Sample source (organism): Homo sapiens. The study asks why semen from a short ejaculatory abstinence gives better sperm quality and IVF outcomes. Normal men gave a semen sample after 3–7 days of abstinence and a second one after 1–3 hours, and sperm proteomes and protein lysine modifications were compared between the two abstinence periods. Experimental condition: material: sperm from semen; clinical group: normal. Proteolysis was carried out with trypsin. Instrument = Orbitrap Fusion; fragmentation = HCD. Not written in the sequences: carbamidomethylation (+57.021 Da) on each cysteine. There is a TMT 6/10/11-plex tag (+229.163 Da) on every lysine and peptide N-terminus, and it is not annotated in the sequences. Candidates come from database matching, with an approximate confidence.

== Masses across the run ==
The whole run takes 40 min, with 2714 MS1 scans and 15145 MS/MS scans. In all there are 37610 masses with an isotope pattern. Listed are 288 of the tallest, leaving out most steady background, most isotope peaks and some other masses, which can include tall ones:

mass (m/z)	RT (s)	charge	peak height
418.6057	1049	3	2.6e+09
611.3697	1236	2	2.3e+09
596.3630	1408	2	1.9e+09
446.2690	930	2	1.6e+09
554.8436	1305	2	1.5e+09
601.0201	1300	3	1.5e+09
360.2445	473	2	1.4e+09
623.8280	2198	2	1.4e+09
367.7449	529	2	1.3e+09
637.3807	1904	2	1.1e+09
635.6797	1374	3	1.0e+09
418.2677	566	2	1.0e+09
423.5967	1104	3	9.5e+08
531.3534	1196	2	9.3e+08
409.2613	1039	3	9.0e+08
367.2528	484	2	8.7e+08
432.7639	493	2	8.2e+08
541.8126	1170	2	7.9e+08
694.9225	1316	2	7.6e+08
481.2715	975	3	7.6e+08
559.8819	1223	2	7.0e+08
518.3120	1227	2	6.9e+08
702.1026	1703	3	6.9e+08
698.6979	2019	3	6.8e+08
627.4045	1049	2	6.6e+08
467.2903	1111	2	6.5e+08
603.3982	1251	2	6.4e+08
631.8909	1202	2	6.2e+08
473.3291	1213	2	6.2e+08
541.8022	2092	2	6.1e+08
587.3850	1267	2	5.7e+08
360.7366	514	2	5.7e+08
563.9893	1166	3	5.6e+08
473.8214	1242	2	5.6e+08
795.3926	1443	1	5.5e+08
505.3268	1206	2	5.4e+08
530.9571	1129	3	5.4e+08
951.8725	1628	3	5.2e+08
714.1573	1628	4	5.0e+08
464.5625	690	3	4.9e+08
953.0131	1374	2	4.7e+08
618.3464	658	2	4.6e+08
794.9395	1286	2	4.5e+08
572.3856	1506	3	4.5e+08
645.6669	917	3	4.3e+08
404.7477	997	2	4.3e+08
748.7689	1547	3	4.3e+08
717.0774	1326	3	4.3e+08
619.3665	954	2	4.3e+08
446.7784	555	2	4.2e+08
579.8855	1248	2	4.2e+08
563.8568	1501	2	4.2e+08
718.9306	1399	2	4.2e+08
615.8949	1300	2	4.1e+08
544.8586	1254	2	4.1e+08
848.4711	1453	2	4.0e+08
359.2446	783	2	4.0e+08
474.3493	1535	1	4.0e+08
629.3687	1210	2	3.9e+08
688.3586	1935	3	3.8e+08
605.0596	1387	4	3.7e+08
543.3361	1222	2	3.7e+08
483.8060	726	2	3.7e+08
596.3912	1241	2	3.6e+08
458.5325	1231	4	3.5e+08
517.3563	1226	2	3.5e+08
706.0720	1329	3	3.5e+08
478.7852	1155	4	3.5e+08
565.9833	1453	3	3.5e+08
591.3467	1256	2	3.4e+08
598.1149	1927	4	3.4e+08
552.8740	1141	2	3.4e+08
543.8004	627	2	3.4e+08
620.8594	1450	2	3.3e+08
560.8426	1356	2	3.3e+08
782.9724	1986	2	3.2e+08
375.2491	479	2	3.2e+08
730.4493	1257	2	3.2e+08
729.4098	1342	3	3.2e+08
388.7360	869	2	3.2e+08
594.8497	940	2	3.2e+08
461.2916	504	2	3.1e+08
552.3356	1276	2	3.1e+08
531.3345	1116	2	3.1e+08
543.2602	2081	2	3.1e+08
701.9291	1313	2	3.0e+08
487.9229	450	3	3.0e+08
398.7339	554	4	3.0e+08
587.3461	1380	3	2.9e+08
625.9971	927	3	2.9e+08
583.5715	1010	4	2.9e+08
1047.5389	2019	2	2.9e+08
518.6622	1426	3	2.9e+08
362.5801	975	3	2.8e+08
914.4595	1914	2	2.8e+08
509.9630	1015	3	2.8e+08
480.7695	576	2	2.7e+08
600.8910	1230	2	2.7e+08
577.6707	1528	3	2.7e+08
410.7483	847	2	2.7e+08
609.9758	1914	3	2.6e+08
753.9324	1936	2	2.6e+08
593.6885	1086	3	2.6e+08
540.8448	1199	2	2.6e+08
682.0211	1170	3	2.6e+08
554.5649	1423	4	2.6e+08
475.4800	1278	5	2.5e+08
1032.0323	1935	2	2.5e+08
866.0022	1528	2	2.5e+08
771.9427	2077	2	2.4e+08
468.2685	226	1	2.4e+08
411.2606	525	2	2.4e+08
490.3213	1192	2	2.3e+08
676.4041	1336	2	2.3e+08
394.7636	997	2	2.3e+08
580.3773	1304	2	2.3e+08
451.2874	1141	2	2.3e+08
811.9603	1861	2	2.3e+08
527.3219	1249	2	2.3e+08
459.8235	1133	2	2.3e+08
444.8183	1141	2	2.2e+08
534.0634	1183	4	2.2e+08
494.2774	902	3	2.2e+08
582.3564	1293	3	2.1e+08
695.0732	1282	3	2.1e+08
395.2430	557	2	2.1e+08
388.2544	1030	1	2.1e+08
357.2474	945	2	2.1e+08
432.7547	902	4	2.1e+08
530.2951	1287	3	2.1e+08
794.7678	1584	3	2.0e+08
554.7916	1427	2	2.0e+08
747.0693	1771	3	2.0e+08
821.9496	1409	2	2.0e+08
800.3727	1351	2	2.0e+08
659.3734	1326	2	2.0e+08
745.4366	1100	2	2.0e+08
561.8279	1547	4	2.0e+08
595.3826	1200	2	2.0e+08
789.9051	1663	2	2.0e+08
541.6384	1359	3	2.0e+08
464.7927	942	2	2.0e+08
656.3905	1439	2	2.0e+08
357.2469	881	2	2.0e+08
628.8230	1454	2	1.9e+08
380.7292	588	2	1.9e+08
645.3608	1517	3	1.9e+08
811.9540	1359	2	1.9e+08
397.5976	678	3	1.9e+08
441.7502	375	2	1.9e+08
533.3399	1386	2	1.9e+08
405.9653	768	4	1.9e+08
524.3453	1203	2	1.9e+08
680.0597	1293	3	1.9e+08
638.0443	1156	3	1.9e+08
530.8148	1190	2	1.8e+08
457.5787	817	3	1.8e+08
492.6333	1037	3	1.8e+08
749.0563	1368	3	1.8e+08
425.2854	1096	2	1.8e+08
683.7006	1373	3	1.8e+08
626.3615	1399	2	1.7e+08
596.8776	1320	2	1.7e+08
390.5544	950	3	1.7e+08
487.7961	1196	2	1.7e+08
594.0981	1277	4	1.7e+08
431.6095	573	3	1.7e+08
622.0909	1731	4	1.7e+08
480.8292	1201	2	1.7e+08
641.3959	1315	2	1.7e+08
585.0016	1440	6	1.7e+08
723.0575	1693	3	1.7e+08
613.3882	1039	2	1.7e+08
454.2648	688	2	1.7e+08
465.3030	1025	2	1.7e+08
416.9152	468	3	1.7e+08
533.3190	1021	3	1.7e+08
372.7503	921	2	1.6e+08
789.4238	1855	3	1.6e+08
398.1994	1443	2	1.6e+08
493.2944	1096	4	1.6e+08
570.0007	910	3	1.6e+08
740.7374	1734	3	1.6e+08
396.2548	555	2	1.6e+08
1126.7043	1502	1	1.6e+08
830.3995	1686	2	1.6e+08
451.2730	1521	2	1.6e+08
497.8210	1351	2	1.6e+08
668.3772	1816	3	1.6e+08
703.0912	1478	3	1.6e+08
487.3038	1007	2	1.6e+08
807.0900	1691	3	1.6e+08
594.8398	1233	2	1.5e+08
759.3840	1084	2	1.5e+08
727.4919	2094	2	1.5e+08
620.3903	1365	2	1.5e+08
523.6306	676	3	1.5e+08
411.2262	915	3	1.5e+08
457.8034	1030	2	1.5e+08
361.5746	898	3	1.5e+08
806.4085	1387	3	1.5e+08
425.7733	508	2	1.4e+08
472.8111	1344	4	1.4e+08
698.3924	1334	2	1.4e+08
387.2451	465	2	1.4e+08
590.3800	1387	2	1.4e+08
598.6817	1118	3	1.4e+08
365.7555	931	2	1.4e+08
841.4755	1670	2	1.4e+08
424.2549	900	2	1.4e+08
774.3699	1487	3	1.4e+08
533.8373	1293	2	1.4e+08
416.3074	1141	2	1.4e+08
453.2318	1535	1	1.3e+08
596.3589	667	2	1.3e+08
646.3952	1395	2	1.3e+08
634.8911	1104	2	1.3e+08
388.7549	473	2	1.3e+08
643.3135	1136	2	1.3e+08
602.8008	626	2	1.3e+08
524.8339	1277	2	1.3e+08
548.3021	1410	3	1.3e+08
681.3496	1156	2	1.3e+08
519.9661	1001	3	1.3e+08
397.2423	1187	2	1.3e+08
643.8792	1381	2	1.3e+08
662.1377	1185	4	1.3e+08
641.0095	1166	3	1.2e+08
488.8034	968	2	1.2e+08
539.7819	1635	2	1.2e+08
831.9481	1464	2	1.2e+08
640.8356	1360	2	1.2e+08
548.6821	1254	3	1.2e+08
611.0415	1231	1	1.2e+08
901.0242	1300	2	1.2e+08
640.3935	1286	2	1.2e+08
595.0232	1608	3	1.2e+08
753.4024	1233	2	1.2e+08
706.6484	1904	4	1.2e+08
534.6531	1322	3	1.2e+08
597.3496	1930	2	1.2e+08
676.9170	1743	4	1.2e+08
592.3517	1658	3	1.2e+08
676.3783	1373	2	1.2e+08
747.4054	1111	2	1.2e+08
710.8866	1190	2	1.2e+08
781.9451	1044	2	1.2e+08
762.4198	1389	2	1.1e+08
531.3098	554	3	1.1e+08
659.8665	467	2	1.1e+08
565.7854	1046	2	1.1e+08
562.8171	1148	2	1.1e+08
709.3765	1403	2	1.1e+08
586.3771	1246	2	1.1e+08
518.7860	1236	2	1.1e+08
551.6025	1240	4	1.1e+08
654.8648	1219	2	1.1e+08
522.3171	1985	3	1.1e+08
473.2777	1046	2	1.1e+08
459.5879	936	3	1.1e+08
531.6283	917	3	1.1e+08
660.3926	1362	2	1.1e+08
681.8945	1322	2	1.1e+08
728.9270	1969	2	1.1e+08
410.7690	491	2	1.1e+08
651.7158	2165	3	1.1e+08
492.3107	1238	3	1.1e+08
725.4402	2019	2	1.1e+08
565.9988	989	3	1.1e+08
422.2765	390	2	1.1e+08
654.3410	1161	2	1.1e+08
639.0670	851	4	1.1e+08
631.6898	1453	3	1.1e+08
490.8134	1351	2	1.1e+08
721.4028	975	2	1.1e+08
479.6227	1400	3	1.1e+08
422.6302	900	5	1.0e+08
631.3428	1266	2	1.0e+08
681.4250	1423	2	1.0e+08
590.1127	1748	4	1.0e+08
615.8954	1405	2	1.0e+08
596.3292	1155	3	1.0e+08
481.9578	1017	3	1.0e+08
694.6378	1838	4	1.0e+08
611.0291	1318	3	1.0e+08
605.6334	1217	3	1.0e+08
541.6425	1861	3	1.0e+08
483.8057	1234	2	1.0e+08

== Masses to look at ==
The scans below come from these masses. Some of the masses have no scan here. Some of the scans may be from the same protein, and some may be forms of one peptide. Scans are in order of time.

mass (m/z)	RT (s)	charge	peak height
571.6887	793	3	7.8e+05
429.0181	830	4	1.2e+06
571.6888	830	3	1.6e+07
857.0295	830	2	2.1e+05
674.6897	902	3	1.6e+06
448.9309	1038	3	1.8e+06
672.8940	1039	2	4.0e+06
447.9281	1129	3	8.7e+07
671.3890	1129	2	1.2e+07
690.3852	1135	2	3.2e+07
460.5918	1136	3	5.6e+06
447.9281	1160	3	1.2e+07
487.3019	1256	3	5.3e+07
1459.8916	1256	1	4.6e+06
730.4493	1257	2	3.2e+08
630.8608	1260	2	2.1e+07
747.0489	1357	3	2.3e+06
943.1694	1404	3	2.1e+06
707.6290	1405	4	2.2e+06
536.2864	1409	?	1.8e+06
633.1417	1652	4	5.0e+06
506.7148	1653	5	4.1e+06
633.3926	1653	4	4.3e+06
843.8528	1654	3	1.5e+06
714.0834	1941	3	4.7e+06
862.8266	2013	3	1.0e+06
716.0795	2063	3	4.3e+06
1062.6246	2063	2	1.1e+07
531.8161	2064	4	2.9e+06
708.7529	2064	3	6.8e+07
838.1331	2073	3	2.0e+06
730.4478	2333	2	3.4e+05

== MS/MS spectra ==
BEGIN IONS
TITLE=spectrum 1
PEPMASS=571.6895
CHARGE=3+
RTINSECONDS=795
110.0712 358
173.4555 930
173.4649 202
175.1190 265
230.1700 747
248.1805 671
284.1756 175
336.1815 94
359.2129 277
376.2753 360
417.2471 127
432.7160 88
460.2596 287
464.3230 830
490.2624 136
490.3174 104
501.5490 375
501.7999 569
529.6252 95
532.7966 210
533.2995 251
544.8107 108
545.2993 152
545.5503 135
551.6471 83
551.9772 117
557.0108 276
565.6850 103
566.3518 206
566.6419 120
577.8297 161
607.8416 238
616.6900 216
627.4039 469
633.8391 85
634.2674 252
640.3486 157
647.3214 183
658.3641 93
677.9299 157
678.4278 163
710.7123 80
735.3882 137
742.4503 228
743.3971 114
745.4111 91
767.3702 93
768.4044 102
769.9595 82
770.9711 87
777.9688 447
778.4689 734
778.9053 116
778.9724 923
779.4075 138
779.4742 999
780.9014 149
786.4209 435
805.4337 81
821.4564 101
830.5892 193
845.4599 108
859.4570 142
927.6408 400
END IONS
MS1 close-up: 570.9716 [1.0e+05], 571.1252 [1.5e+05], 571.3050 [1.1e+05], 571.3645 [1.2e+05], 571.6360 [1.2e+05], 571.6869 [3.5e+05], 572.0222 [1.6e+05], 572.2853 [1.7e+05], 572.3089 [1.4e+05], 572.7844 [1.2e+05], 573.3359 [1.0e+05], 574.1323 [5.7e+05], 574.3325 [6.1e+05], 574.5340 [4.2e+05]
Annotation:
ion	m/z
intact tag	230.1700
b1	359.2129
y1	376.2753
b2	460.2596
y4++	464.3230
parent-H2O+++	565.6850
y7++	627.4039
b4-H2O	640.3486
b4	658.3641
y8++	677.9299
y8++ iso1	678.4278
b5-H2O	768.4044
b5	786.4209
y3	830.5892
y4	927.6408
Call: ETPTQPPKK
Conf.: very high

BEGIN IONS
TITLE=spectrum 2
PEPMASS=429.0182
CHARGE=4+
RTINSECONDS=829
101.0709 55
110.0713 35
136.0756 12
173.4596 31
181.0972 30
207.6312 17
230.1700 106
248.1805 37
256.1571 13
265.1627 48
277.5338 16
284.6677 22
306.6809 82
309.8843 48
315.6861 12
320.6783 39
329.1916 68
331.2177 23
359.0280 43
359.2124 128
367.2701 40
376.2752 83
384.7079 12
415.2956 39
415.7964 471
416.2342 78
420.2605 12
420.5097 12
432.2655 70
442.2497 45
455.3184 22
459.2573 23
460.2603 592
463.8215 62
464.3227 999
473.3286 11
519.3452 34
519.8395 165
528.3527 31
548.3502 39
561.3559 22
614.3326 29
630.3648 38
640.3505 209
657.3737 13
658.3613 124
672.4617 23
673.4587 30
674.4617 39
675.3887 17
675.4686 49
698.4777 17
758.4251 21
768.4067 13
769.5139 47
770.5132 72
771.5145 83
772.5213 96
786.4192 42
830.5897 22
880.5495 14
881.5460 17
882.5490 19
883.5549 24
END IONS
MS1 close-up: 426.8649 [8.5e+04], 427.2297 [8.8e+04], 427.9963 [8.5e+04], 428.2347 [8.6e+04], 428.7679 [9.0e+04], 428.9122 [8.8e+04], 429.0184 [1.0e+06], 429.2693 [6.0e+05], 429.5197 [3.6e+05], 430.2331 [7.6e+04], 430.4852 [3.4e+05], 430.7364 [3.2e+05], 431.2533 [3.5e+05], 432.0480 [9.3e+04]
The same neutral mass as scan 1, at another charge. Recurring here: scan 1's b1, b2, b4, b5, y1, y3 and y4++.
Annotation:
ion	m/z
Imm-Q	101.0709
intact tag	230.1700
y3+++	277.5338
y4+++	309.8843
a1	331.2177
b1	359.2124
y2++	367.2701
y1	376.2752
y3++	415.7964
a2	432.2655
b2-H2O	442.2497
internal PK	455.3184
b2	460.2603
y4++	464.3227
y5-NH3++	519.8395
y5++	528.3527
a4	630.3648
b4-H2O	640.3505
b4	658.3613
a5	758.4251
b5-H2O	768.4067
b5	786.4192
y3	830.5897
Call: ETPTQPPKK
Conf.: very high

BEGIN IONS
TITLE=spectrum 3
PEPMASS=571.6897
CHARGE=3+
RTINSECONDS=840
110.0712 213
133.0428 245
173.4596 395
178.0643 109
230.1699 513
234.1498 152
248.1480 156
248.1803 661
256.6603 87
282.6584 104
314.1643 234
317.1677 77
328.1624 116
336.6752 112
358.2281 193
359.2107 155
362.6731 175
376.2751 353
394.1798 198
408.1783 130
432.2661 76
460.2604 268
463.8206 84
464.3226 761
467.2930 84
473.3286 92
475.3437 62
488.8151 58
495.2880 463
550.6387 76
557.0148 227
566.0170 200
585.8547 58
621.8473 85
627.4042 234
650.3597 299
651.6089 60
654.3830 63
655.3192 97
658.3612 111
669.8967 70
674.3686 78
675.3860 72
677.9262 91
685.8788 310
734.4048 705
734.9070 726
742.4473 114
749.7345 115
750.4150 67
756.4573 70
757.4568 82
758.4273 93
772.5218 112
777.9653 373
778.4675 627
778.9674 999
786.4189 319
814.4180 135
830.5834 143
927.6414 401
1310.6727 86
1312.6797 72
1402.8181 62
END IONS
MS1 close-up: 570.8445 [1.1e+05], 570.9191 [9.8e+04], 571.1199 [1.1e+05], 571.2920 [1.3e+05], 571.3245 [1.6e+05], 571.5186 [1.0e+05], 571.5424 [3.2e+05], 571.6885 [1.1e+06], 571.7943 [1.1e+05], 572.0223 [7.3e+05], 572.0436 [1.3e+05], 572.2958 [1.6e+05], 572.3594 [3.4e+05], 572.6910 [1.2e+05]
Same precursor as scan 1. Shared peaks include scan 1's b4, b5, y1, y3, y4, y4++, y7++ and y8++.
Annotation:
ion	m/z
intact tag	230.1699
b1	359.2107
y1	376.2751
a2	432.2661
b2	460.2604
y4++	464.3226
parent-NH3+++	566.0170
y7++	627.4042
b4	658.3612
y8++	677.9262
a5	758.4273
b5	786.4189
y3	830.5834
y4	927.6414
Call: ETPTQPPKK
Conf.: very high

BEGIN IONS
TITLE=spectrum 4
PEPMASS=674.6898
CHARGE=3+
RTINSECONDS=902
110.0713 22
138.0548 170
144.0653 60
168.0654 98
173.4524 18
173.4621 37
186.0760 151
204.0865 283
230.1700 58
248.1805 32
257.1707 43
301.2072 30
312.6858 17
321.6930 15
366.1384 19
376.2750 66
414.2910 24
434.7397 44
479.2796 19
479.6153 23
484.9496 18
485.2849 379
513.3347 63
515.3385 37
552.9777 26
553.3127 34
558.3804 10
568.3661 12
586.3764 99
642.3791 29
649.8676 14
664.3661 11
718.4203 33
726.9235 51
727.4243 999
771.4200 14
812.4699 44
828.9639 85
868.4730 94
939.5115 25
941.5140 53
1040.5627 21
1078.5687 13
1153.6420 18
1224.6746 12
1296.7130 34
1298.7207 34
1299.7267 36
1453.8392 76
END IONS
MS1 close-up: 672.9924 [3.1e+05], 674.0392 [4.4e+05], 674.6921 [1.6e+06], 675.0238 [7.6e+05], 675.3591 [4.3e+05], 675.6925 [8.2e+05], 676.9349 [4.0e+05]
Annotation:
ion	m/z
Imm-H	110.0713
ox HexNAc fragment	138.0548
ox HexNAc fragment	144.0653
ox HexNAc-2H2O	168.0654
ox HexNAc-H2O	186.0760
ox HexNAc	204.0865
intact tag	230.1700
y2++	257.1707
b1	301.2072
y3-H2O++	312.6858
y3++	321.6930
ox HexHexNAc	366.1384
y1	376.2750
b2	414.2910
y5++	434.7397
Y0+++	485.2849
y2	513.3347
b3	515.3385
Y1+++	552.9777
Y1+++ iso1	553.3127
a4	558.3804
b4-H2O	568.3661
b4	586.3764
y3	642.3791
Y0++	727.4243
y4	771.4200
b6	812.4699
Y1++	828.9639
y5	868.4730
y6	939.5115
b7	941.5140
y7	1040.5627
b8	1078.5687
y8	1153.6420
Y0	1453.8392
Call: ALT[+568.2116]APEEHK
Conf.: high

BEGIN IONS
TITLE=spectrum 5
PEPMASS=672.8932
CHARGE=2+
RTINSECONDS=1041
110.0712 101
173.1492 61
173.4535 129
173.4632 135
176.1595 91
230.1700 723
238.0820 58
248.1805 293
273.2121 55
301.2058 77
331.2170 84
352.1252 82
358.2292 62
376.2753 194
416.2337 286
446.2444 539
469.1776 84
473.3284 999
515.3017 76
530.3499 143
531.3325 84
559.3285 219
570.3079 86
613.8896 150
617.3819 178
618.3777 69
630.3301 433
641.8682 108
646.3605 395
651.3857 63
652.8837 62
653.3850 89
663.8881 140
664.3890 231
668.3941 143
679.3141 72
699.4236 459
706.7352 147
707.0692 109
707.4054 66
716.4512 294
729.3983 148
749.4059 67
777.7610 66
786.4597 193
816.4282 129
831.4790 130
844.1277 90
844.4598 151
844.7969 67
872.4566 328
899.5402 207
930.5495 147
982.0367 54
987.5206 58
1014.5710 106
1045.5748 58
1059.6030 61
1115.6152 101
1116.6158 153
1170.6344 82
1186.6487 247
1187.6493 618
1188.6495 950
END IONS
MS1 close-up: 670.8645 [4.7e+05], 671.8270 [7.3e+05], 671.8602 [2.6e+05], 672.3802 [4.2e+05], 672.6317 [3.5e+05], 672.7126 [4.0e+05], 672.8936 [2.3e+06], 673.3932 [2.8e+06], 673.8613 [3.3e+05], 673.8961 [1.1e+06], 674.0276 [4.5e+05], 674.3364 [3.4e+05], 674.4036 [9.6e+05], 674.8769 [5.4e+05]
Annotation:
ion	m/z
intact tag	230.1700
b1	331.2170
y1	376.2753
b2	446.2444
y2	473.3284
a3	531.3325
b3	559.3285
b4	646.3605
parent-H2O++	663.8881
y4	699.4236
y5	786.4597
a6	844.4598
b6	872.4566
y6	899.5402
y7	1014.5710
Call: TDLSPEPK
Conf.: very high

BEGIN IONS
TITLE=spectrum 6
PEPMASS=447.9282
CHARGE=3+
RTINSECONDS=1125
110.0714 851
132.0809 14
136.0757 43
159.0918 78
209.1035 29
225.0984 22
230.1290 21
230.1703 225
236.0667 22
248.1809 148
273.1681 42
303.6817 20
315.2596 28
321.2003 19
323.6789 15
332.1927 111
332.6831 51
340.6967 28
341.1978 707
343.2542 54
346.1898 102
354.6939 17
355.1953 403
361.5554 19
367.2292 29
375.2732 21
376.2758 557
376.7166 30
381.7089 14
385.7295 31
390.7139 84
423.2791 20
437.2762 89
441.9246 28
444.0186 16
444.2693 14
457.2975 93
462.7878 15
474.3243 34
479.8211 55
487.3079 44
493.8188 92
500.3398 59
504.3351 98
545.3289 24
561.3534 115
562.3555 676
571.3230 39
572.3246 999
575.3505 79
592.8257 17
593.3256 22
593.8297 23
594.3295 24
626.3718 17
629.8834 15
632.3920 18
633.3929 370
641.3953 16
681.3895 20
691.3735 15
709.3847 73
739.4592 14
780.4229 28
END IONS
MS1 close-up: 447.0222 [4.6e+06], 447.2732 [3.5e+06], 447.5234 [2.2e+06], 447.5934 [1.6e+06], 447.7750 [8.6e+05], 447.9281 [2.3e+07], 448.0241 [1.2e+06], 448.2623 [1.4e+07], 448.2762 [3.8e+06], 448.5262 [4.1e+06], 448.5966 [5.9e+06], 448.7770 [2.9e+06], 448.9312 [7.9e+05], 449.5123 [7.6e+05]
Annotation:
ion	m/z
Imm-H	110.0714
Imm-W	159.0918
internal HA	209.1035
intact tag	230.1703
y2-NH3++	273.1681
a1	315.2596
b1	343.2542
b4-H2O++	346.1898
b4++	355.1953
y1	376.2758
b5-H2O++	381.7089
y4++	385.7295
b5++	390.7139
parent-H2O+++	441.9246
b2	457.2975
y2-NH3	545.3289
y2	562.3555
b3	572.3246
y3	633.3929
a4	681.3895
b4-H2O	691.3735
b4	709.3847
b5	780.4229
Call: INN[+0.9840]HAWK
Conf.: very high

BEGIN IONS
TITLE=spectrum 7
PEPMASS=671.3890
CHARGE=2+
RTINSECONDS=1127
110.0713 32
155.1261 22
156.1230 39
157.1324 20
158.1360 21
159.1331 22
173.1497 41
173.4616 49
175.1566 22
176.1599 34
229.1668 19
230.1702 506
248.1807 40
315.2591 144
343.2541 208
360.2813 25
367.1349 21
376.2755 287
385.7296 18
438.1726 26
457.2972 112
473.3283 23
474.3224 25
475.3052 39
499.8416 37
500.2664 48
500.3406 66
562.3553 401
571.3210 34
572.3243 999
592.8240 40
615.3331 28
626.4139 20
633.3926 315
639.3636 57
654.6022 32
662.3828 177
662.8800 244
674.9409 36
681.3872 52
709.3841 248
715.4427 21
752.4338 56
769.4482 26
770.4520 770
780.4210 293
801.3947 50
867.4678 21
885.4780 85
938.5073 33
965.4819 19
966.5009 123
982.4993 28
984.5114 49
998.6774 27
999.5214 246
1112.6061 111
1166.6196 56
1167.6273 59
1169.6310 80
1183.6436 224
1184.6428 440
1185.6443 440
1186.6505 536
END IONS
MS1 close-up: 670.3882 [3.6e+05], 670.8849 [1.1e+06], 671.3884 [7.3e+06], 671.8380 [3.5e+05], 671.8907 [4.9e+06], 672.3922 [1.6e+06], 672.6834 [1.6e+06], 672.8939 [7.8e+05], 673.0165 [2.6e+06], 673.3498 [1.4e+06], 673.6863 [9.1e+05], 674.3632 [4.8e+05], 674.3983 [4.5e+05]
The same neutral mass as scan 6, at another charge and at about the same time. Shared peaks include that scan's b2, b3, b4, b5, y1, y2, y3 and y4++.
Annotation:
ion	m/z
Imm-H	110.0713
intact tag	230.1702
a1	315.2591
b1	343.2541
internal NN[+0.9840]H	367.1349
y1	376.2755
y4++	385.7296
internal NN[+0.9840]HA	438.1726
b2	457.2972
y6++	500.2664
y2	562.3553
b3	572.3243
y3	633.3926
parent-H2O++	662.3828
parent-NH3++	662.8800
a4	681.3872
b4	709.3841
y4	770.4520
b5	780.4210
y5	885.4780
a6	938.5073
b6	966.5009
y6-NH3	982.4993
y6	999.5214
Call: INN[+0.9840]HAWK
Conf.: very high

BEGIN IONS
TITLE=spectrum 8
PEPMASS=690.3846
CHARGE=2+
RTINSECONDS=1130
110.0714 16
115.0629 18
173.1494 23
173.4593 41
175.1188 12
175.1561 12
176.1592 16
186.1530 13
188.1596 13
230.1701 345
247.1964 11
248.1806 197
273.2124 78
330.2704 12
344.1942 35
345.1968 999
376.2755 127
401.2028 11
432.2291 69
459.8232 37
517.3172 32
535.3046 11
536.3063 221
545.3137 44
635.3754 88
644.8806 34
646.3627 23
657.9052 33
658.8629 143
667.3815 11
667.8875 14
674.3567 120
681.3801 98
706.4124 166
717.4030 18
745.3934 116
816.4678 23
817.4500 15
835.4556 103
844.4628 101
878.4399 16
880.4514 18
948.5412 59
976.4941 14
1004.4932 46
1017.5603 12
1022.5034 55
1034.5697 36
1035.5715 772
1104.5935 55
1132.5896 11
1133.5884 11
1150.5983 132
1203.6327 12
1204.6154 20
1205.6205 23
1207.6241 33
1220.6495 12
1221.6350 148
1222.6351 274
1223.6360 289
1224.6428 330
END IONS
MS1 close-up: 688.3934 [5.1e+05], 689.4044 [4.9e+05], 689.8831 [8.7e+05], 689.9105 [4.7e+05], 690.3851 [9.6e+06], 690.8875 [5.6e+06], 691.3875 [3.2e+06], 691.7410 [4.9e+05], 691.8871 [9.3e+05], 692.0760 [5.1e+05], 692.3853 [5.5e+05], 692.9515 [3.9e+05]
Annotation:
ion	m/z
intact tag	230.1701
b1	345.1968
y1	376.2755
internal SIEA	401.2028
b2	432.2291
a3	517.3172
y2	536.3063
b3	545.3137
y3	635.3754
a4	646.3627
b4	674.3567
parent-H2O++	681.3801
y4	706.4124
a5	717.4030
b5	745.3934
a6	816.4678
y5-H2O	817.4500
y5	835.4556
b6	844.4628
y6	948.5412
a7	976.4941
b7	1004.4932
y7-H2O	1017.5603
y7	1035.5715
Call: N[+0.9840]SIEAVCK
Conf.: very high

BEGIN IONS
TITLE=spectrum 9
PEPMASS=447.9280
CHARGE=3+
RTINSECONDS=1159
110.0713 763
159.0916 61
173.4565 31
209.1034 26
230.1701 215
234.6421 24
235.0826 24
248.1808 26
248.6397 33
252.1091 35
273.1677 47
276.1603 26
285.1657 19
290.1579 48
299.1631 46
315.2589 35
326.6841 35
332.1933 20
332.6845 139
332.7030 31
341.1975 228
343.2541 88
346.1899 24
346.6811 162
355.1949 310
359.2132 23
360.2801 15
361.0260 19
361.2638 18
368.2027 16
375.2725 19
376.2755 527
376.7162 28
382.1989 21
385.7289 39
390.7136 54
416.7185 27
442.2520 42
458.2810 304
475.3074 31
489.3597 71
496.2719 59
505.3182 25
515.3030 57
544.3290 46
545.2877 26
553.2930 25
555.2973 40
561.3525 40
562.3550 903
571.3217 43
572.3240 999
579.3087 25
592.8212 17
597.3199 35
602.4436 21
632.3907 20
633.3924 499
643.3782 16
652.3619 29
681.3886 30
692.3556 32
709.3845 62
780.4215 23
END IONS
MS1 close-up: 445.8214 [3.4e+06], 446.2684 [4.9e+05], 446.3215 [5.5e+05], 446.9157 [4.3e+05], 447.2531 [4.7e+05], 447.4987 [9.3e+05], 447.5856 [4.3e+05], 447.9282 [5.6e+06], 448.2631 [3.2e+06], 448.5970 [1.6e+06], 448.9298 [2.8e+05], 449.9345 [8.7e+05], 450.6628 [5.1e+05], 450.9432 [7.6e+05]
Same precursor as scan 6. A modification may sit on another residue here, which would move the fragments between the two sites. Shared peaks include scan 6's b4, b4++, b5, b5++, y1, y2, y3 and y4++.
Annotation:
ion	m/z
Imm-H	110.0713
Imm-W	159.0916
internal HA	209.1034
intact tag	230.1701
internal NH	252.1091
y2-NH3++	273.1677
a1	315.2589
b1	343.2541
b4-H2O++	346.1899
b4-NH3++	346.6811
b4++	355.1949
y1	376.2755
b5-NH3++	382.1989
y4++	385.7289
b5++	390.7136
parent-NH3+++	442.2520
b2	458.2810
a3	544.3290
b3-NH3	555.2973
y2	562.3550
b3	572.3240
y3	633.3924
a4	681.3886
b4-NH3	692.3556
b4	709.3845
b5	780.4215
Call: IN[+0.9840]NHAWK
Conf.: very high

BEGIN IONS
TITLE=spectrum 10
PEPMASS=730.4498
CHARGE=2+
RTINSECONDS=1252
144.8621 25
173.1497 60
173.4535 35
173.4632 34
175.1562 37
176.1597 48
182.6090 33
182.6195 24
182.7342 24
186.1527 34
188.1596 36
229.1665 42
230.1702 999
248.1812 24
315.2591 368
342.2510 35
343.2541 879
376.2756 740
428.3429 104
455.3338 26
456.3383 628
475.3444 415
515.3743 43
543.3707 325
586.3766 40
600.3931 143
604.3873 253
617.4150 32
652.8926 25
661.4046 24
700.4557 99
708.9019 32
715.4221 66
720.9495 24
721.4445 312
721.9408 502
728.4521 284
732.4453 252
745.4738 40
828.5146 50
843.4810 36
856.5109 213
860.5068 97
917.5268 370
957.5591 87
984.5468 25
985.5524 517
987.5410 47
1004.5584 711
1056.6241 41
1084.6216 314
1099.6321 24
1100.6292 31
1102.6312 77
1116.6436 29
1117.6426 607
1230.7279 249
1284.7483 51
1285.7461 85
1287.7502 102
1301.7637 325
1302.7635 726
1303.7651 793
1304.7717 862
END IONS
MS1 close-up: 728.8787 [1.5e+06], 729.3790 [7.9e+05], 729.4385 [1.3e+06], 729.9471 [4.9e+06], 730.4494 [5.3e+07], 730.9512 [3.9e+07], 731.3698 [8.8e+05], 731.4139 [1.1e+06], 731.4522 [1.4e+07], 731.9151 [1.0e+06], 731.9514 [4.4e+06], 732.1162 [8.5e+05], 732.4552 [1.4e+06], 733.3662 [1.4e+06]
Annotation:
ion	m/z
intact tag	230.1702
a1	315.2591
b1	343.2541
y1	376.2756
a2	428.3429
b2	456.3383
y2	475.3444
a3	515.3743
b3	543.3707
y3-H2O	586.3766
b4	600.3931
y3	604.3873
a5	700.4557
y4-NH3	715.4221
parent-H2O++	721.4445
parent-NH3++	721.9408
b5	728.4521
y4	732.4453
a6	828.5146
y5-NH3	843.4810
b6	856.5109
y5	860.5068
y6	917.5268
a7	957.5591
b7	985.5524
y7-NH3	987.5410
y7	1004.5584
a8	1056.6241
b8	1084.6216
y8-H2O	1099.6321
y8-H2O iso1	1100.6292
y8	1117.6426
Call: LLSGQQEVK
Conf.: very high

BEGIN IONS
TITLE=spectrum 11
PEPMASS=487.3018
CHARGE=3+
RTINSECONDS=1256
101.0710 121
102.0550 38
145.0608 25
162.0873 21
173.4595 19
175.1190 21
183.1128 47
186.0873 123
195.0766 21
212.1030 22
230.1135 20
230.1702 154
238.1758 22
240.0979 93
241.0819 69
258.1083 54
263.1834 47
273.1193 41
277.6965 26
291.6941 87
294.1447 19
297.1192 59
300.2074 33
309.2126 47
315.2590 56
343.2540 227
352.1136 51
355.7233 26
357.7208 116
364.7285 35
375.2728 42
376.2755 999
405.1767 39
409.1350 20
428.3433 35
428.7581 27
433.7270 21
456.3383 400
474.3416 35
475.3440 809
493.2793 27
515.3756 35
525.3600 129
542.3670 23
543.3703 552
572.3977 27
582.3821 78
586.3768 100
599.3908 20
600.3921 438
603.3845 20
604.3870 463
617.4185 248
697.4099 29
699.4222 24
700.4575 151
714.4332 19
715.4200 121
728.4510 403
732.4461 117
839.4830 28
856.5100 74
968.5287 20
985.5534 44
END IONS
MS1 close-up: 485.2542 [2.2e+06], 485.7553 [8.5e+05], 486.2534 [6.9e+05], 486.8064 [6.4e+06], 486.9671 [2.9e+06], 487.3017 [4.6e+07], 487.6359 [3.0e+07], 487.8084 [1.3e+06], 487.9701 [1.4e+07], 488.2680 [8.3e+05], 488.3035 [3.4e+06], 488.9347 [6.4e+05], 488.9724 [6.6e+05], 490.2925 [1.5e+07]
Same neutral mass as scan 10, in a different charge state and at about the same time. Recurring here: scan 10's b4, b5, b6, b7, y1, y2, y3 and y4.
Annotation:
ion	m/z
Imm-Q	101.0710
Imm-E	102.0550
internal SG	145.0608
internal GQ	186.0873
internal QE-CO	230.1135
intact tag	230.1702
y2++	238.1758
internal QE-H2O	240.0979
internal QE	258.1083
internal SGQ	273.1193
a1	315.2590
b1	343.2540
y4-H2O++	357.7208
y1	376.2755
a2	428.3433
b2	456.3383
y2	475.3440
a3	515.3756
b3-H2O	525.3600
b3	543.3703
a4	572.3977
b4-H2O	582.3821
y3-H2O	586.3768
b4	600.3921
y3	604.3870
a5	700.4575
y4-H2O	714.4332
y4-NH3	715.4200
b5	728.4510
y4	732.4461
b6-NH3	839.4830
b6	856.5100
b7-NH3	968.5287
b7	985.5534
Call: LLSGQQEVK
Conf.: very high

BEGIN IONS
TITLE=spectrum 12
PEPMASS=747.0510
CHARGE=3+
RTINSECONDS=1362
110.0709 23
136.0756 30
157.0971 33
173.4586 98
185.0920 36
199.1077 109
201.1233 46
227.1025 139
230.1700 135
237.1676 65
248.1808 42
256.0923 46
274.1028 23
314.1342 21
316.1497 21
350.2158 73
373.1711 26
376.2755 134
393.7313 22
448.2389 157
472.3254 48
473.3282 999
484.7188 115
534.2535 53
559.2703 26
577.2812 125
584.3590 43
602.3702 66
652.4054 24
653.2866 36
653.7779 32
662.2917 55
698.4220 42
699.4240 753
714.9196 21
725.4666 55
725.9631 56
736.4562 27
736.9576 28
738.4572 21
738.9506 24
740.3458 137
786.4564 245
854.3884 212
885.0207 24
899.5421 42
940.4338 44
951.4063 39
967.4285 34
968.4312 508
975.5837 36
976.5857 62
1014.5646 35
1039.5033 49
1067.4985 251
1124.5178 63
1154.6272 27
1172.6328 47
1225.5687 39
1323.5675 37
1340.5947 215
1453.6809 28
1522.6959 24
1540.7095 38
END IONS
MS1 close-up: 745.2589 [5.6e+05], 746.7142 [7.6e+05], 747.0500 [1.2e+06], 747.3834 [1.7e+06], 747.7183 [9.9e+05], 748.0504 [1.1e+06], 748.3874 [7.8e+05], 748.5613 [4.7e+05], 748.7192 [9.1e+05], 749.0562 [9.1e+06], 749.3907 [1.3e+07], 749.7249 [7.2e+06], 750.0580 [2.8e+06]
Against scan 5, this peptide measures about 894.36 Da heavier. Shared peaks include scan 5's y1, y2, y4, y5, y6 and y7. Shifted by that mass: scan 5's b1 to 1225.5687 (b8 here), b2 to 1340.5947 (b9 here), b3 to 1453.6809 (b10 here), b4 to 1540.7095 (b11 here).
Annotation:
ion	m/z
Imm-Y	136.0756
internal VG	157.0971
internal SP	185.0920
internal PE-CO	199.1077
internal LS	201.1233
internal PE	227.1025
intact tag	230.1700
y2++	237.1676
internal GTD-H2O	256.0923
internal GTD	274.1028
internal SPE	314.1342
internal DLS	316.1497
y4++	350.2158
internal VGTD	373.1711
y1	376.2755
y5++	393.7313
b1	448.2389
y2	473.3282
b2-H2O	559.2703
b2	577.2812
y3-H2O	584.3590
y3	602.3702
y4	699.4240
b3	740.3458
y5	786.4564
b4	854.3884
y6	899.5421
a5	940.4338
b5-NH3	951.4063
b5	968.4312
y7	1014.5646
a6	1039.5033
b6	1067.4985
b7	1124.5178
y9-H2O	1154.6272
y9	1172.6328
b8	1225.5687
b9-NH3	1323.5675
b9	1340.5947
b10	1453.6809
b11-H2O	1522.6959
b11	1540.7095
Call: W[+31.9898]EYNNVGTDLSPEPK
Conf.: high

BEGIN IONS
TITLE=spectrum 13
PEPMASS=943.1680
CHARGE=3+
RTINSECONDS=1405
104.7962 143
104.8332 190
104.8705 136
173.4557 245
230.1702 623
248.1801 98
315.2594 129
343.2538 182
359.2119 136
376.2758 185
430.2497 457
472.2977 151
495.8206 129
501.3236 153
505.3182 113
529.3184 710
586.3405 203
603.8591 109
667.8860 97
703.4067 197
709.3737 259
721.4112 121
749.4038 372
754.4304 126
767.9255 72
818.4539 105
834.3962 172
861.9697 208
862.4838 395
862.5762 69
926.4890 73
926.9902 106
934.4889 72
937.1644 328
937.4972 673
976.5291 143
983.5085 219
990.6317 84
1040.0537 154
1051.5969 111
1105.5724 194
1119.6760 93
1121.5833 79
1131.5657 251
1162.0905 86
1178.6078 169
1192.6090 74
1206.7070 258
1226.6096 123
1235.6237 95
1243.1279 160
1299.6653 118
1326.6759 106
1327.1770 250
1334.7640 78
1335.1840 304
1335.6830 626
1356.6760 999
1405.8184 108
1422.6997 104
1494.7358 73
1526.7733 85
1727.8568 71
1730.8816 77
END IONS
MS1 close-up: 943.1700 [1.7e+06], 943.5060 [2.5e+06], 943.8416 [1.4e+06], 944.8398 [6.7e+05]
Annotation:
ion	m/z
intact tag	230.1702
a1	315.2594
b1	343.2538
y1	376.2758
b2	472.2977
y4++	495.8206
y2	505.3182
b3	586.3405
y6++	603.8591
y7++	667.8860
y8++	703.4067
a4	721.4112
b4	749.4038
y9++	767.9255
y10++	818.4539
y11++	861.9697
b5	862.4838
y3	862.5762
y12++	926.4890
y12++ iso1	926.9902
parent-H2O+++	937.1644
parent-NH3+++	937.4972
b6	976.5291
y13++	983.5085
y4	990.6317
y14++	1040.0537
b7	1105.5724
y5	1119.6760
y15++	1121.5833
b16++	1162.0905
y16++	1178.6078
b8	1192.6090
y6	1206.7070
b17++	1226.6096
y17++	1243.1279
y7	1334.7640
y8	1405.8184
b10	1422.6997
Call: IENYINESTEAQSEQKEK
Conf.: very high

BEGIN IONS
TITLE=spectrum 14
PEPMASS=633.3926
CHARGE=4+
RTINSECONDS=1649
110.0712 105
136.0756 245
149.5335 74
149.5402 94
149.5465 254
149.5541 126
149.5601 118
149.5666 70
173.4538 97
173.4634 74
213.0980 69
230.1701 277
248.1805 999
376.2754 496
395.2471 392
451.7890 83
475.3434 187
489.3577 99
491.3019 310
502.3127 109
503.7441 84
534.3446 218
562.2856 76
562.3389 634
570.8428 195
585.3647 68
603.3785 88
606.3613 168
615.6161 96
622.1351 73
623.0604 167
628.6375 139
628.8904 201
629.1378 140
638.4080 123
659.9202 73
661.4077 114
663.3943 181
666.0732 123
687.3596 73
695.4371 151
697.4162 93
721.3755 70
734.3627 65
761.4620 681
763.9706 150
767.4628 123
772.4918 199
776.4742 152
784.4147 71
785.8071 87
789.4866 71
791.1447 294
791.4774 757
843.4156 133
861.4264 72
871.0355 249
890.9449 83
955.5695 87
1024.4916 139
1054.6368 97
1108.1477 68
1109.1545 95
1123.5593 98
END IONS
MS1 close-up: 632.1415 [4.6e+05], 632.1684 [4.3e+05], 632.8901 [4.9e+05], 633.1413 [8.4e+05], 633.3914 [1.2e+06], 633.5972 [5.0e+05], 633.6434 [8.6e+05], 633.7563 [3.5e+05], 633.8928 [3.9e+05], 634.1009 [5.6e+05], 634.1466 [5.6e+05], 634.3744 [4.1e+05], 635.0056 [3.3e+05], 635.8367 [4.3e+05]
Annotation: none
Call: no reliable match

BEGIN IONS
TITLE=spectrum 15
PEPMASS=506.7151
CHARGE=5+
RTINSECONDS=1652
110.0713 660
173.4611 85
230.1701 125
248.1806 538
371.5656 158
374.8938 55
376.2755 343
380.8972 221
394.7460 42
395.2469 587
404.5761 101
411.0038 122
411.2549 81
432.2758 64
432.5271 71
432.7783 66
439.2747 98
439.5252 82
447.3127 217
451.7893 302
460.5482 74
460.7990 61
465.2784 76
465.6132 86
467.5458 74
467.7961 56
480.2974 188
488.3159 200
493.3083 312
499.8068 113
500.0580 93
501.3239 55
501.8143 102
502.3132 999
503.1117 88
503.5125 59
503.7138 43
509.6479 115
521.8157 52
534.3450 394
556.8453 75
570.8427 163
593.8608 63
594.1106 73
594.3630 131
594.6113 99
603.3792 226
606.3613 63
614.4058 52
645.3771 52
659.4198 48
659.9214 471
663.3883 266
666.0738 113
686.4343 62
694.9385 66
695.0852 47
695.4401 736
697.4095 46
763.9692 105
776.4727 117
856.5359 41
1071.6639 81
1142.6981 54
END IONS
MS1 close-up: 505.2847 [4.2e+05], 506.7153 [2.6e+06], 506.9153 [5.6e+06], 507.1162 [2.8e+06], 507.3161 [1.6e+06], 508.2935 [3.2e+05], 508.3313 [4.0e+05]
Annotation: none
Call: no confident match

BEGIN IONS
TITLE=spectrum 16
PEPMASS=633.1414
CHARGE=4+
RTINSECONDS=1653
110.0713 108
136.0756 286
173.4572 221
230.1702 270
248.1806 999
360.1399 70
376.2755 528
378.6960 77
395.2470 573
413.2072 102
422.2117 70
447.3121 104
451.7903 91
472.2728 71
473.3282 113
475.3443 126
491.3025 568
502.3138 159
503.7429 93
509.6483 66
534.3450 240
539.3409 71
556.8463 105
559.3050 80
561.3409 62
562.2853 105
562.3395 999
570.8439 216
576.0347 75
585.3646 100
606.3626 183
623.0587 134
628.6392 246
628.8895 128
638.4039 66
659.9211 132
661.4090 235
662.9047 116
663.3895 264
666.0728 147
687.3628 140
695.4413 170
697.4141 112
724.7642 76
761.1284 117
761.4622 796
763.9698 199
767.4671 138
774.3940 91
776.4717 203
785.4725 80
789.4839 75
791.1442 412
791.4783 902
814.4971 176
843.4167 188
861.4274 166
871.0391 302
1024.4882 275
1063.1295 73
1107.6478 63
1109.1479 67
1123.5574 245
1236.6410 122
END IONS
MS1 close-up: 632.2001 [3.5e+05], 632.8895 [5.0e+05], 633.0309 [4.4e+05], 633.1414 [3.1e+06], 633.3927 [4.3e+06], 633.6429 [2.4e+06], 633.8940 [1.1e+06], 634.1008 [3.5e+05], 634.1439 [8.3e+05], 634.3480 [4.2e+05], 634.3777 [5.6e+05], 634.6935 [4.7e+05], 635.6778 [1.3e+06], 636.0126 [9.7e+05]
Annotation: none
Call: no peptide assigned

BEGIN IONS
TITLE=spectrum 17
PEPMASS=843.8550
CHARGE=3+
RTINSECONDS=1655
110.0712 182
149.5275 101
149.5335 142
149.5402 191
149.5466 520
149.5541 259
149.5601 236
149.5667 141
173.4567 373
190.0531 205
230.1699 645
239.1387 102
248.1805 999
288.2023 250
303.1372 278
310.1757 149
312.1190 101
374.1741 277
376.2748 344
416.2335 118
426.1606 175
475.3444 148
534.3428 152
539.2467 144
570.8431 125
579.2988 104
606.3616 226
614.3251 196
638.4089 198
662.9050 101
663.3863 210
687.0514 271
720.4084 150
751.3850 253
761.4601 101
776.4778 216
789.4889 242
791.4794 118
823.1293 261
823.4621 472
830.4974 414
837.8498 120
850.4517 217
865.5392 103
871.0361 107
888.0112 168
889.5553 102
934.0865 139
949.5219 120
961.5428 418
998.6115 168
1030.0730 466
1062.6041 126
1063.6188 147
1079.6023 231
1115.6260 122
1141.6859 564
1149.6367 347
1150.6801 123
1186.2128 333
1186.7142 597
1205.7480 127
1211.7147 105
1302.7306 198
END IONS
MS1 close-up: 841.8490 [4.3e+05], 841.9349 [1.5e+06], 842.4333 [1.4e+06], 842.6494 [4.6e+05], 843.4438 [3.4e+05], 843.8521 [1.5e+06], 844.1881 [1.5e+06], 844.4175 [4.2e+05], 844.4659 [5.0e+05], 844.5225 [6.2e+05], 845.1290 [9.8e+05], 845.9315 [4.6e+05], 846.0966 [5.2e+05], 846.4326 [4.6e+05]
Annotation: none
Call: no confident match

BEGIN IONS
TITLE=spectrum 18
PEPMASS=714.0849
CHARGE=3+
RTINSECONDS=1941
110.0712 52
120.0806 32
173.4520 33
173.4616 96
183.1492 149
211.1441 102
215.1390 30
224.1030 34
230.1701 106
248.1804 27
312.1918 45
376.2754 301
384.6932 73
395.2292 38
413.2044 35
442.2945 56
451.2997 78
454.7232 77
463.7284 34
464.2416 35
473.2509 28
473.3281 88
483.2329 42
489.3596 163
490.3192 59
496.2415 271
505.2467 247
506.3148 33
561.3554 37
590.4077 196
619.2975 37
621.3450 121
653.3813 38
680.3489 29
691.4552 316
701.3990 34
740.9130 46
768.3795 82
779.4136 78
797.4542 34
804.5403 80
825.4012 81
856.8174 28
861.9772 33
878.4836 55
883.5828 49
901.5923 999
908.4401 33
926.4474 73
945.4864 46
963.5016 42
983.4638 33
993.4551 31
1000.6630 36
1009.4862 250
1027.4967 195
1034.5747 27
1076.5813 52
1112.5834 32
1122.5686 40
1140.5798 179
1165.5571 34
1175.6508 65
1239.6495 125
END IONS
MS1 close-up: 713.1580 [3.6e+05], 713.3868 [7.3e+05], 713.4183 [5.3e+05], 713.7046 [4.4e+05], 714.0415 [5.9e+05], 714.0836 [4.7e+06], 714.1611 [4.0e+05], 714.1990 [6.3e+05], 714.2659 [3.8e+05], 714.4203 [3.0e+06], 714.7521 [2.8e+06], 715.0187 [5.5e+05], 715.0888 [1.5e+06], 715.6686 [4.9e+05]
Annotation:
ion	m/z
internal PL-CO	183.1492
internal PL	211.1441
internal TL	215.1390
intact tag	230.1701
internal PLT	312.1918
y1	376.2754
y6-H2O++	442.2945
y6++	451.2997
y2	489.3596
b2	506.3148
y3	590.4077
b3	621.3450
y4	691.4552
b4	768.3795
y5	804.5403
b5	825.4012
y6-H2O	883.5828
y6	901.5923
b6-H2O	908.4401
b6	926.4474
b7-CH4SO	963.5016
y7	1000.6630
b7-H2O	1009.4862
b7	1027.4967
b8-CH4SO	1076.5813
a8	1112.5834
b8-H2O	1122.5686
b8	1140.5798
b9-CH4SO	1175.6508
b9	1239.6495
Call: YLDM[+15.9949]GTTLVPLTTLK
Conf.: very high

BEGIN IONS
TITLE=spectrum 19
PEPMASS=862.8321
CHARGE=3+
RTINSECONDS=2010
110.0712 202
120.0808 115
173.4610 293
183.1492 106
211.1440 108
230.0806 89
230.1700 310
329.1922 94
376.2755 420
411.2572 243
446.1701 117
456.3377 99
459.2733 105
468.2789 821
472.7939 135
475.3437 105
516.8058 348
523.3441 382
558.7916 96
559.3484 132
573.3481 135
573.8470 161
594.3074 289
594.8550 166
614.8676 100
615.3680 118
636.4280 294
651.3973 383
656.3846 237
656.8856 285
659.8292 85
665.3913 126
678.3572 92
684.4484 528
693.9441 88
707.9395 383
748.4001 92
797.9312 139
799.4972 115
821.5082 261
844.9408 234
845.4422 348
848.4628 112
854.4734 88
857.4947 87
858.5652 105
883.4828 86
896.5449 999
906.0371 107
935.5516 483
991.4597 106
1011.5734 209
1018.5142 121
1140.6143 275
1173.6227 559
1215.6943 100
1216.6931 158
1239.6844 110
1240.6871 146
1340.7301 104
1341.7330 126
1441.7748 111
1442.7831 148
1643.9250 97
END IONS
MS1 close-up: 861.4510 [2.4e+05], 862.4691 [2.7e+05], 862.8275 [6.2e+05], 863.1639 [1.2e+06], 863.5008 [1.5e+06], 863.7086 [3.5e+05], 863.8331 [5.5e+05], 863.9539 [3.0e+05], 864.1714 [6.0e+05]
Annotation:
ion	m/z
Imm-H	110.0712
Imm-F	120.0808
internal PL-CO	183.1492
internal PL	211.1440
intact tag	230.1700
y1	376.2755
b5++	411.2572
b2	456.3377
b6-H2O++	459.2733
b6++	468.2789
b7++	516.8058
y2	523.3441
b8++	573.3481
b8++ iso1	573.8470
b9-H2O++	614.8676
b9-H2O++ iso1	615.3680
y3	636.4280
b10-H2O++	665.3913
b4	684.4484
y4	799.4972
b5	821.5082
y13++	883.4828
y5	896.5449
b6	935.5516
y6	1011.5734
y7	1140.6143
y8	1239.6844
y8 iso1	1240.6871
y9	1340.7301
y9 iso1	1341.7330
y10	1441.7748
y10 iso1	1442.7831
Call: LILN[+0.9840]HNPLTTVEDPYLFK
Conf.: high

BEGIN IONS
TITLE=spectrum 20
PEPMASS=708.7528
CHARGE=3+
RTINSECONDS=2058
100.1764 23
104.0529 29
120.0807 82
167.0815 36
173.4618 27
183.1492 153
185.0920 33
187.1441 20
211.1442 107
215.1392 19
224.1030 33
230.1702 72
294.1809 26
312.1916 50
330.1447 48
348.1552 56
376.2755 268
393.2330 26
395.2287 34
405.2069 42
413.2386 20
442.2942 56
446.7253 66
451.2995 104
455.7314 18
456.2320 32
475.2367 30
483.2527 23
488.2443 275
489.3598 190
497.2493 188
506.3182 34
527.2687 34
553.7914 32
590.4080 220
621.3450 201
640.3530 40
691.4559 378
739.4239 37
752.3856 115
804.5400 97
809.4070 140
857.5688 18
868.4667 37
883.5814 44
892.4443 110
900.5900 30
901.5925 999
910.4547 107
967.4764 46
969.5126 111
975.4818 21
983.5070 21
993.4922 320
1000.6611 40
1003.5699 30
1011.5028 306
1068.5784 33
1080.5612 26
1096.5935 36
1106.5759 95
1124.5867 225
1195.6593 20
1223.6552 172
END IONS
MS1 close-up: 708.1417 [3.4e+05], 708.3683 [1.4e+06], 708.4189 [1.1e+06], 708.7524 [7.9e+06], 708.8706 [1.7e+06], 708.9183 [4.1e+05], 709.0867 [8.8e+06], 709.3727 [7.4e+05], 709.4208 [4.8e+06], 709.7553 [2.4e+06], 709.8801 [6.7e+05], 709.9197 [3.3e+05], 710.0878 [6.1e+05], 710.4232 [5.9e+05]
Against scan 18, the neutral mass is about 16.00 Da lighter. Shared peaks include scan 18's y1, y2, y3, y4, y5, y6, y6++ and y7. Moved by the same mass: scan 18's b4 to 752.3856, b5 to 809.4070, b6 to 910.4547, b7 to 1011.5028, b8 to 1124.5867.
Annotation:
ion	m/z
Imm-M	104.0529
internal PL-CO	183.1492
internal TL-CO	187.1441
internal PL	211.1442
internal TL	215.1392
intact tag	230.1702
internal PLT-H2O	294.1809
internal PLT	312.1916
y1	376.2755
b1	393.2330
internal PLTT	413.2386
y6-H2O++	442.2942
y6++	451.2995
y2	489.3598
b2	506.3182
y3	590.4080
b3	621.3450
y4	691.4559
b4	752.3856
y5	804.5400
b5	809.4070
y6-H2O	883.5814
b6-H2O	892.4443
y6	901.5925
b6	910.4547
a7	983.5070
b7-H2O	993.4922
y7	1000.6611
b7	1011.5028
a8	1096.5935
b8-H2O	1106.5759
b8	1124.5867
a9	1195.6593
b9	1223.6552
Call: YLDMGTTLVPLTTLK
Conf.: very high

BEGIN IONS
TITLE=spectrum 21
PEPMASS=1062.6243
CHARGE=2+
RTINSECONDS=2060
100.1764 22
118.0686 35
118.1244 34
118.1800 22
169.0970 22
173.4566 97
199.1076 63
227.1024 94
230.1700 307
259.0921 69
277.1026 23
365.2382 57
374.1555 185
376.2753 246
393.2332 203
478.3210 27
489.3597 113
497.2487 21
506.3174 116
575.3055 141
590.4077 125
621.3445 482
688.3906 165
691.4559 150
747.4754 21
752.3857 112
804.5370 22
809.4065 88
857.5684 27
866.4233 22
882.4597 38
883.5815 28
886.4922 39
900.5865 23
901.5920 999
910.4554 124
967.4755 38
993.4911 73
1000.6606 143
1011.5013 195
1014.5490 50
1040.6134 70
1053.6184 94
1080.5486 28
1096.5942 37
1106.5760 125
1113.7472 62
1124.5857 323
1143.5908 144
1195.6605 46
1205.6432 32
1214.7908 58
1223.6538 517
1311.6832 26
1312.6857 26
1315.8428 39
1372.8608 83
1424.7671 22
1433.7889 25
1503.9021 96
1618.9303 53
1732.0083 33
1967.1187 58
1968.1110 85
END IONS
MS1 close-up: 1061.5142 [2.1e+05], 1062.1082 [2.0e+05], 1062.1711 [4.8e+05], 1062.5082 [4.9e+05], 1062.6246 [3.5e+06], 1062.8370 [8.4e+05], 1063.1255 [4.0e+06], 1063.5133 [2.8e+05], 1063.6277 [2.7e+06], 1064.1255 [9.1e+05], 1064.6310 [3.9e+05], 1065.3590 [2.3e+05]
The same neutral mass as scan 20, in a different charge state and at about the same time. Shared peaks include scan 20's b9, y1, y2, y3, y4, y5, y6 and y7.
Annotation:
ion	m/z
intact tag	230.1700
a1	365.2382
y1	376.2753
b1	393.2332
a2	478.3210
y2	489.3597
b2	506.3174
y3	590.4077
b3	621.3445
y4	691.4559
b4	752.3857
y5	804.5370
b5	809.4065
a6	882.4597
y6-H2O	883.5815
y6	901.5920
b6	910.4554
b7-H2O	993.4911
y7	1000.6606
b7	1011.5013
parent-H2O++	1053.6184
a8	1096.5942
b8-H2O	1106.5760
y8	1113.7472
b8	1124.5857
a9	1195.6605
b9-H2O	1205.6432
y9	1214.7908
b9	1223.6538
y10	1315.8428
y11	1372.8608
b11	1433.7889
y12	1503.9021
y13	1618.9303
y14	1732.0083
Call: YLDMGTTLVPLTTLK
Conf.: very high

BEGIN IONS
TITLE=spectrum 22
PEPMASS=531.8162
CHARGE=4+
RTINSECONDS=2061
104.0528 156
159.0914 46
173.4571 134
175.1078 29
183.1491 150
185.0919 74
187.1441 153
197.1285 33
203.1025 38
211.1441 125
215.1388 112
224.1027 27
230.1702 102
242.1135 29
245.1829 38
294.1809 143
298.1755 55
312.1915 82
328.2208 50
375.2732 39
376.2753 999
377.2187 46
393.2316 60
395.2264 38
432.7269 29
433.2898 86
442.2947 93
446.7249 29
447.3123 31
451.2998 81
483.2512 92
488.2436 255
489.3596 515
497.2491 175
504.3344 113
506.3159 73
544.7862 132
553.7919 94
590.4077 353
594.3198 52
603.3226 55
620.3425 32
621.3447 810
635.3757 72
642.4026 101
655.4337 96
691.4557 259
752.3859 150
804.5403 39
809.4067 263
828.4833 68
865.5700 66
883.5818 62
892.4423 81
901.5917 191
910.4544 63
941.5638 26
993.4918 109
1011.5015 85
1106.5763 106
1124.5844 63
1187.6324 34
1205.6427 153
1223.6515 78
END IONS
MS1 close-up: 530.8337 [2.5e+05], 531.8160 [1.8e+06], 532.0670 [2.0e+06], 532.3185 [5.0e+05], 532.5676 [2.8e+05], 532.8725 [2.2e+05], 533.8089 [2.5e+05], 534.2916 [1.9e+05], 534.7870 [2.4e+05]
The same neutral mass as scan 20, at another charge and at about the same time. Shared peaks include that scan's b9, y1, y2, y3, y4, y5, y6 and y6++.
Annotation:
ion	m/z
Imm-M	104.0528
internal TT-CO	175.1078
internal PL-CO	183.1491
internal TT-H2O	185.0919
internal TL-CO	187.1441
internal VP	197.1285
internal TT	203.1025
internal PL	211.1441
internal TL	215.1388
intact tag	230.1702
y2++	245.1829
internal PLT-H2O	294.1809
internal PLT	312.1915
y1	376.2753
b1	393.2316
y6-H2O++	442.2947
y6++	451.2998
y2	489.3596
b2	506.3159
y3	590.4077
b3	621.3447
y4	691.4557
b4	752.3859
y5	804.5403
b5	809.4067
y6-H2O	883.5818
b6-H2O	892.4423
y6	901.5917
b6	910.4544
b7-H2O	993.4918
b7	1011.5015
b8-H2O	1106.5763
b8	1124.5844
b9-H2O	1205.6427
b9	1223.6515
Call: YLDMGTTLVPLTTLK
Conf.: very high

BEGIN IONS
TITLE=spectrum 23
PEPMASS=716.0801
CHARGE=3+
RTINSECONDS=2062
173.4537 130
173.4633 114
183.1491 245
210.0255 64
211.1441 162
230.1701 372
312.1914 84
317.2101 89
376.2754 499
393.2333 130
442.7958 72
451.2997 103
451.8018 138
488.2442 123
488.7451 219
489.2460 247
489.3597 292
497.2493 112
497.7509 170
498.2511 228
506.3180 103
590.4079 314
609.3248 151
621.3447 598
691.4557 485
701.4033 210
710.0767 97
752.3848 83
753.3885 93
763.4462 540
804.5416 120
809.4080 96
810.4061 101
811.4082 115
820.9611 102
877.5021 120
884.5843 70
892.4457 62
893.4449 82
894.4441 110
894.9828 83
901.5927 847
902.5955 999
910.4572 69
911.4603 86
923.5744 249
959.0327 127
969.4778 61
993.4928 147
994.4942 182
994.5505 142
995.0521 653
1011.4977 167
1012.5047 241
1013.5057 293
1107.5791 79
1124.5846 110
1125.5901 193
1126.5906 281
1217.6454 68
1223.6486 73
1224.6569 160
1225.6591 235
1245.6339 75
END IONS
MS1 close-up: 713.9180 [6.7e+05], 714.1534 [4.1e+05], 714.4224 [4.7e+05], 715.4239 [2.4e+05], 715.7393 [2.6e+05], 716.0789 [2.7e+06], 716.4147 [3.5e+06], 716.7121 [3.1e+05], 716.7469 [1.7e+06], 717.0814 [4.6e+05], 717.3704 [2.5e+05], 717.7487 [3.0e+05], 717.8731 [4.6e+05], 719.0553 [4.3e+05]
Annotation: none
Call: no reliable match

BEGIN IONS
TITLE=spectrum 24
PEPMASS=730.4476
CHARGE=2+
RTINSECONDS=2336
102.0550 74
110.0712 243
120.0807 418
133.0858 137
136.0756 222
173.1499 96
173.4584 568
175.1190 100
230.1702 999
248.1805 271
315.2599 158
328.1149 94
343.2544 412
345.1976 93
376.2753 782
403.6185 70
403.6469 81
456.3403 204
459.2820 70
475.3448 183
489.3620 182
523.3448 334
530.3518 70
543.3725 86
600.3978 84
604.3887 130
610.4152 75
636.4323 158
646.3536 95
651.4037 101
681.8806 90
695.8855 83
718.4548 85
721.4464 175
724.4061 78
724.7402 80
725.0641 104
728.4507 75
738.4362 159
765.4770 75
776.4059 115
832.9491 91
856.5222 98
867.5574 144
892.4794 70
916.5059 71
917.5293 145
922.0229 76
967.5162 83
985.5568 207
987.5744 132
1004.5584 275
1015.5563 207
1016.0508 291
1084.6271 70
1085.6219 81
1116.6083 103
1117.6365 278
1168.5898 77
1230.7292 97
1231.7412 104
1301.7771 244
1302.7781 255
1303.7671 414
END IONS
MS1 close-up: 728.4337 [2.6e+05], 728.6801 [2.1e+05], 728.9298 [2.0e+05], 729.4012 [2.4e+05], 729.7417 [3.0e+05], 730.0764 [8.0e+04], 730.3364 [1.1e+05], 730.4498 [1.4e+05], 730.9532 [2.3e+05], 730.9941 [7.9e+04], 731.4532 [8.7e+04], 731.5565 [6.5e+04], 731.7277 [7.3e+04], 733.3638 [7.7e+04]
Same neutral mass as scan 11, in a different charge state, but 18 min later. Shared peaks include scan 11's b3, b4, b5, b6, b7, y1, y2 and y3.
Annotation:
ion	m/z
Imm-E	102.0550
intact tag	230.1702
a1	315.2599
b1	343.2544
y1	376.2753
b2	456.3403
y2	475.3448
b3	543.3725
b4	600.3978
y3	604.3887
parent-H2O++	721.4464
b5	728.4507
b6	856.5222
y6	917.5293
b7	985.5568
y7	1004.5584
b8	1084.6271
b8 iso1	1085.6219
y8	1117.6365
Call: LLSGQQEVK
Conf.: very high

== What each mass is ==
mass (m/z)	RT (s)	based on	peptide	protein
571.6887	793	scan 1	ETPTQPPKK	LRRC37A (or a close relative)
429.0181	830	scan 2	ETPTQPPKK	LRRC37A (or a close relative)
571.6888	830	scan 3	ETPTQPPKK	LRRC37A (or a close relative)
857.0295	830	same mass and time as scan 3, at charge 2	ETPTQPPKK	LRRC37A (or a close relative)
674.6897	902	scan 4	ALT[+568.2116]APEEHK	LRRC37A (or a close relative)
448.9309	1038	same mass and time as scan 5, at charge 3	TDLSPEPK	LRRC37A (or a close relative)
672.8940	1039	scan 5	TDLSPEPK	LRRC37A (or a close relative)
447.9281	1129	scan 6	INN[+0.9840]HAWK	LRRC37A (or a close relative)
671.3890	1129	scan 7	INN[+0.9840]HAWK	LRRC37A (or a close relative)
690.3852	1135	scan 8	N[+0.9840]SIEAVCK	LRRC37A (or a close relative)
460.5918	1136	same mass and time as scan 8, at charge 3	N[+0.9840]SIEAVCK	LRRC37A (or a close relative)
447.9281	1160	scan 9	IN[+0.9840]NHAWK	LRRC37A (or a close relative)
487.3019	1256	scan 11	LLSGQQEVK	LRRC37A (or a close relative)
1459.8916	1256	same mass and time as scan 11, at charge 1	LLSGQQEVK	LRRC37A (or a close relative)
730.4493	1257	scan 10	LLSGQQEVK	LRRC37A (or a close relative)
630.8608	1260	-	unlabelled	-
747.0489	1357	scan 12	W[+31.9898]EYNNVGTDLSPEPK	LRRC37A (or a close relative)
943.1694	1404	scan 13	IENYINESTEAQSEQKEK	LRRC37A (or a close relative)
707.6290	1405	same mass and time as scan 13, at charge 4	IENYINESTEAQSEQKEK	LRRC37A (or a close relative)
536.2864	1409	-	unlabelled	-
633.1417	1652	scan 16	unlabelled	-
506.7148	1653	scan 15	unlabelled	-
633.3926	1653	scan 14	unlabelled	-
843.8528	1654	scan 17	unlabelled	-
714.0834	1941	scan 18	YLDM[+15.9949]GTTLVPLTTLK	LRRC37A (or a close relative)
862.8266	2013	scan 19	LILN[+0.9840]HNPLTTVEDPYLFK	LRRC37A (or a close relative)
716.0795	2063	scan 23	unlabelled	-
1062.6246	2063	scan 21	YLDMGTTLVPLTTLK	LRRC37A (or a close relative)
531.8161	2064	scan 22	YLDMGTTLVPLTTLK	LRRC37A (or a close relative)
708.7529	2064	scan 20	YLDMGTTLVPLTTLK	LRRC37A (or a close relative)
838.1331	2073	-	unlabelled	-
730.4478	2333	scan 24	LLSGQQEVK	LRRC37A (or a close relative)

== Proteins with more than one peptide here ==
- Scans 1, 2, 3, 4, 5, 6, 7, 8, 9, 10, 11, 12, 13, 18, 19, 20, 21, 22 and 24: 10 peptides of Leucine-rich repeat-containing protein 37A (LRRC37A, A6NMS7). These scans cover residues 569-577, 815-823, 969-986, 992-1006, 1033-1040, 1445-1459, 1527-1535, 1548-1565 and 1662-1668 of its 1700 residues. Each could also come from a close relative.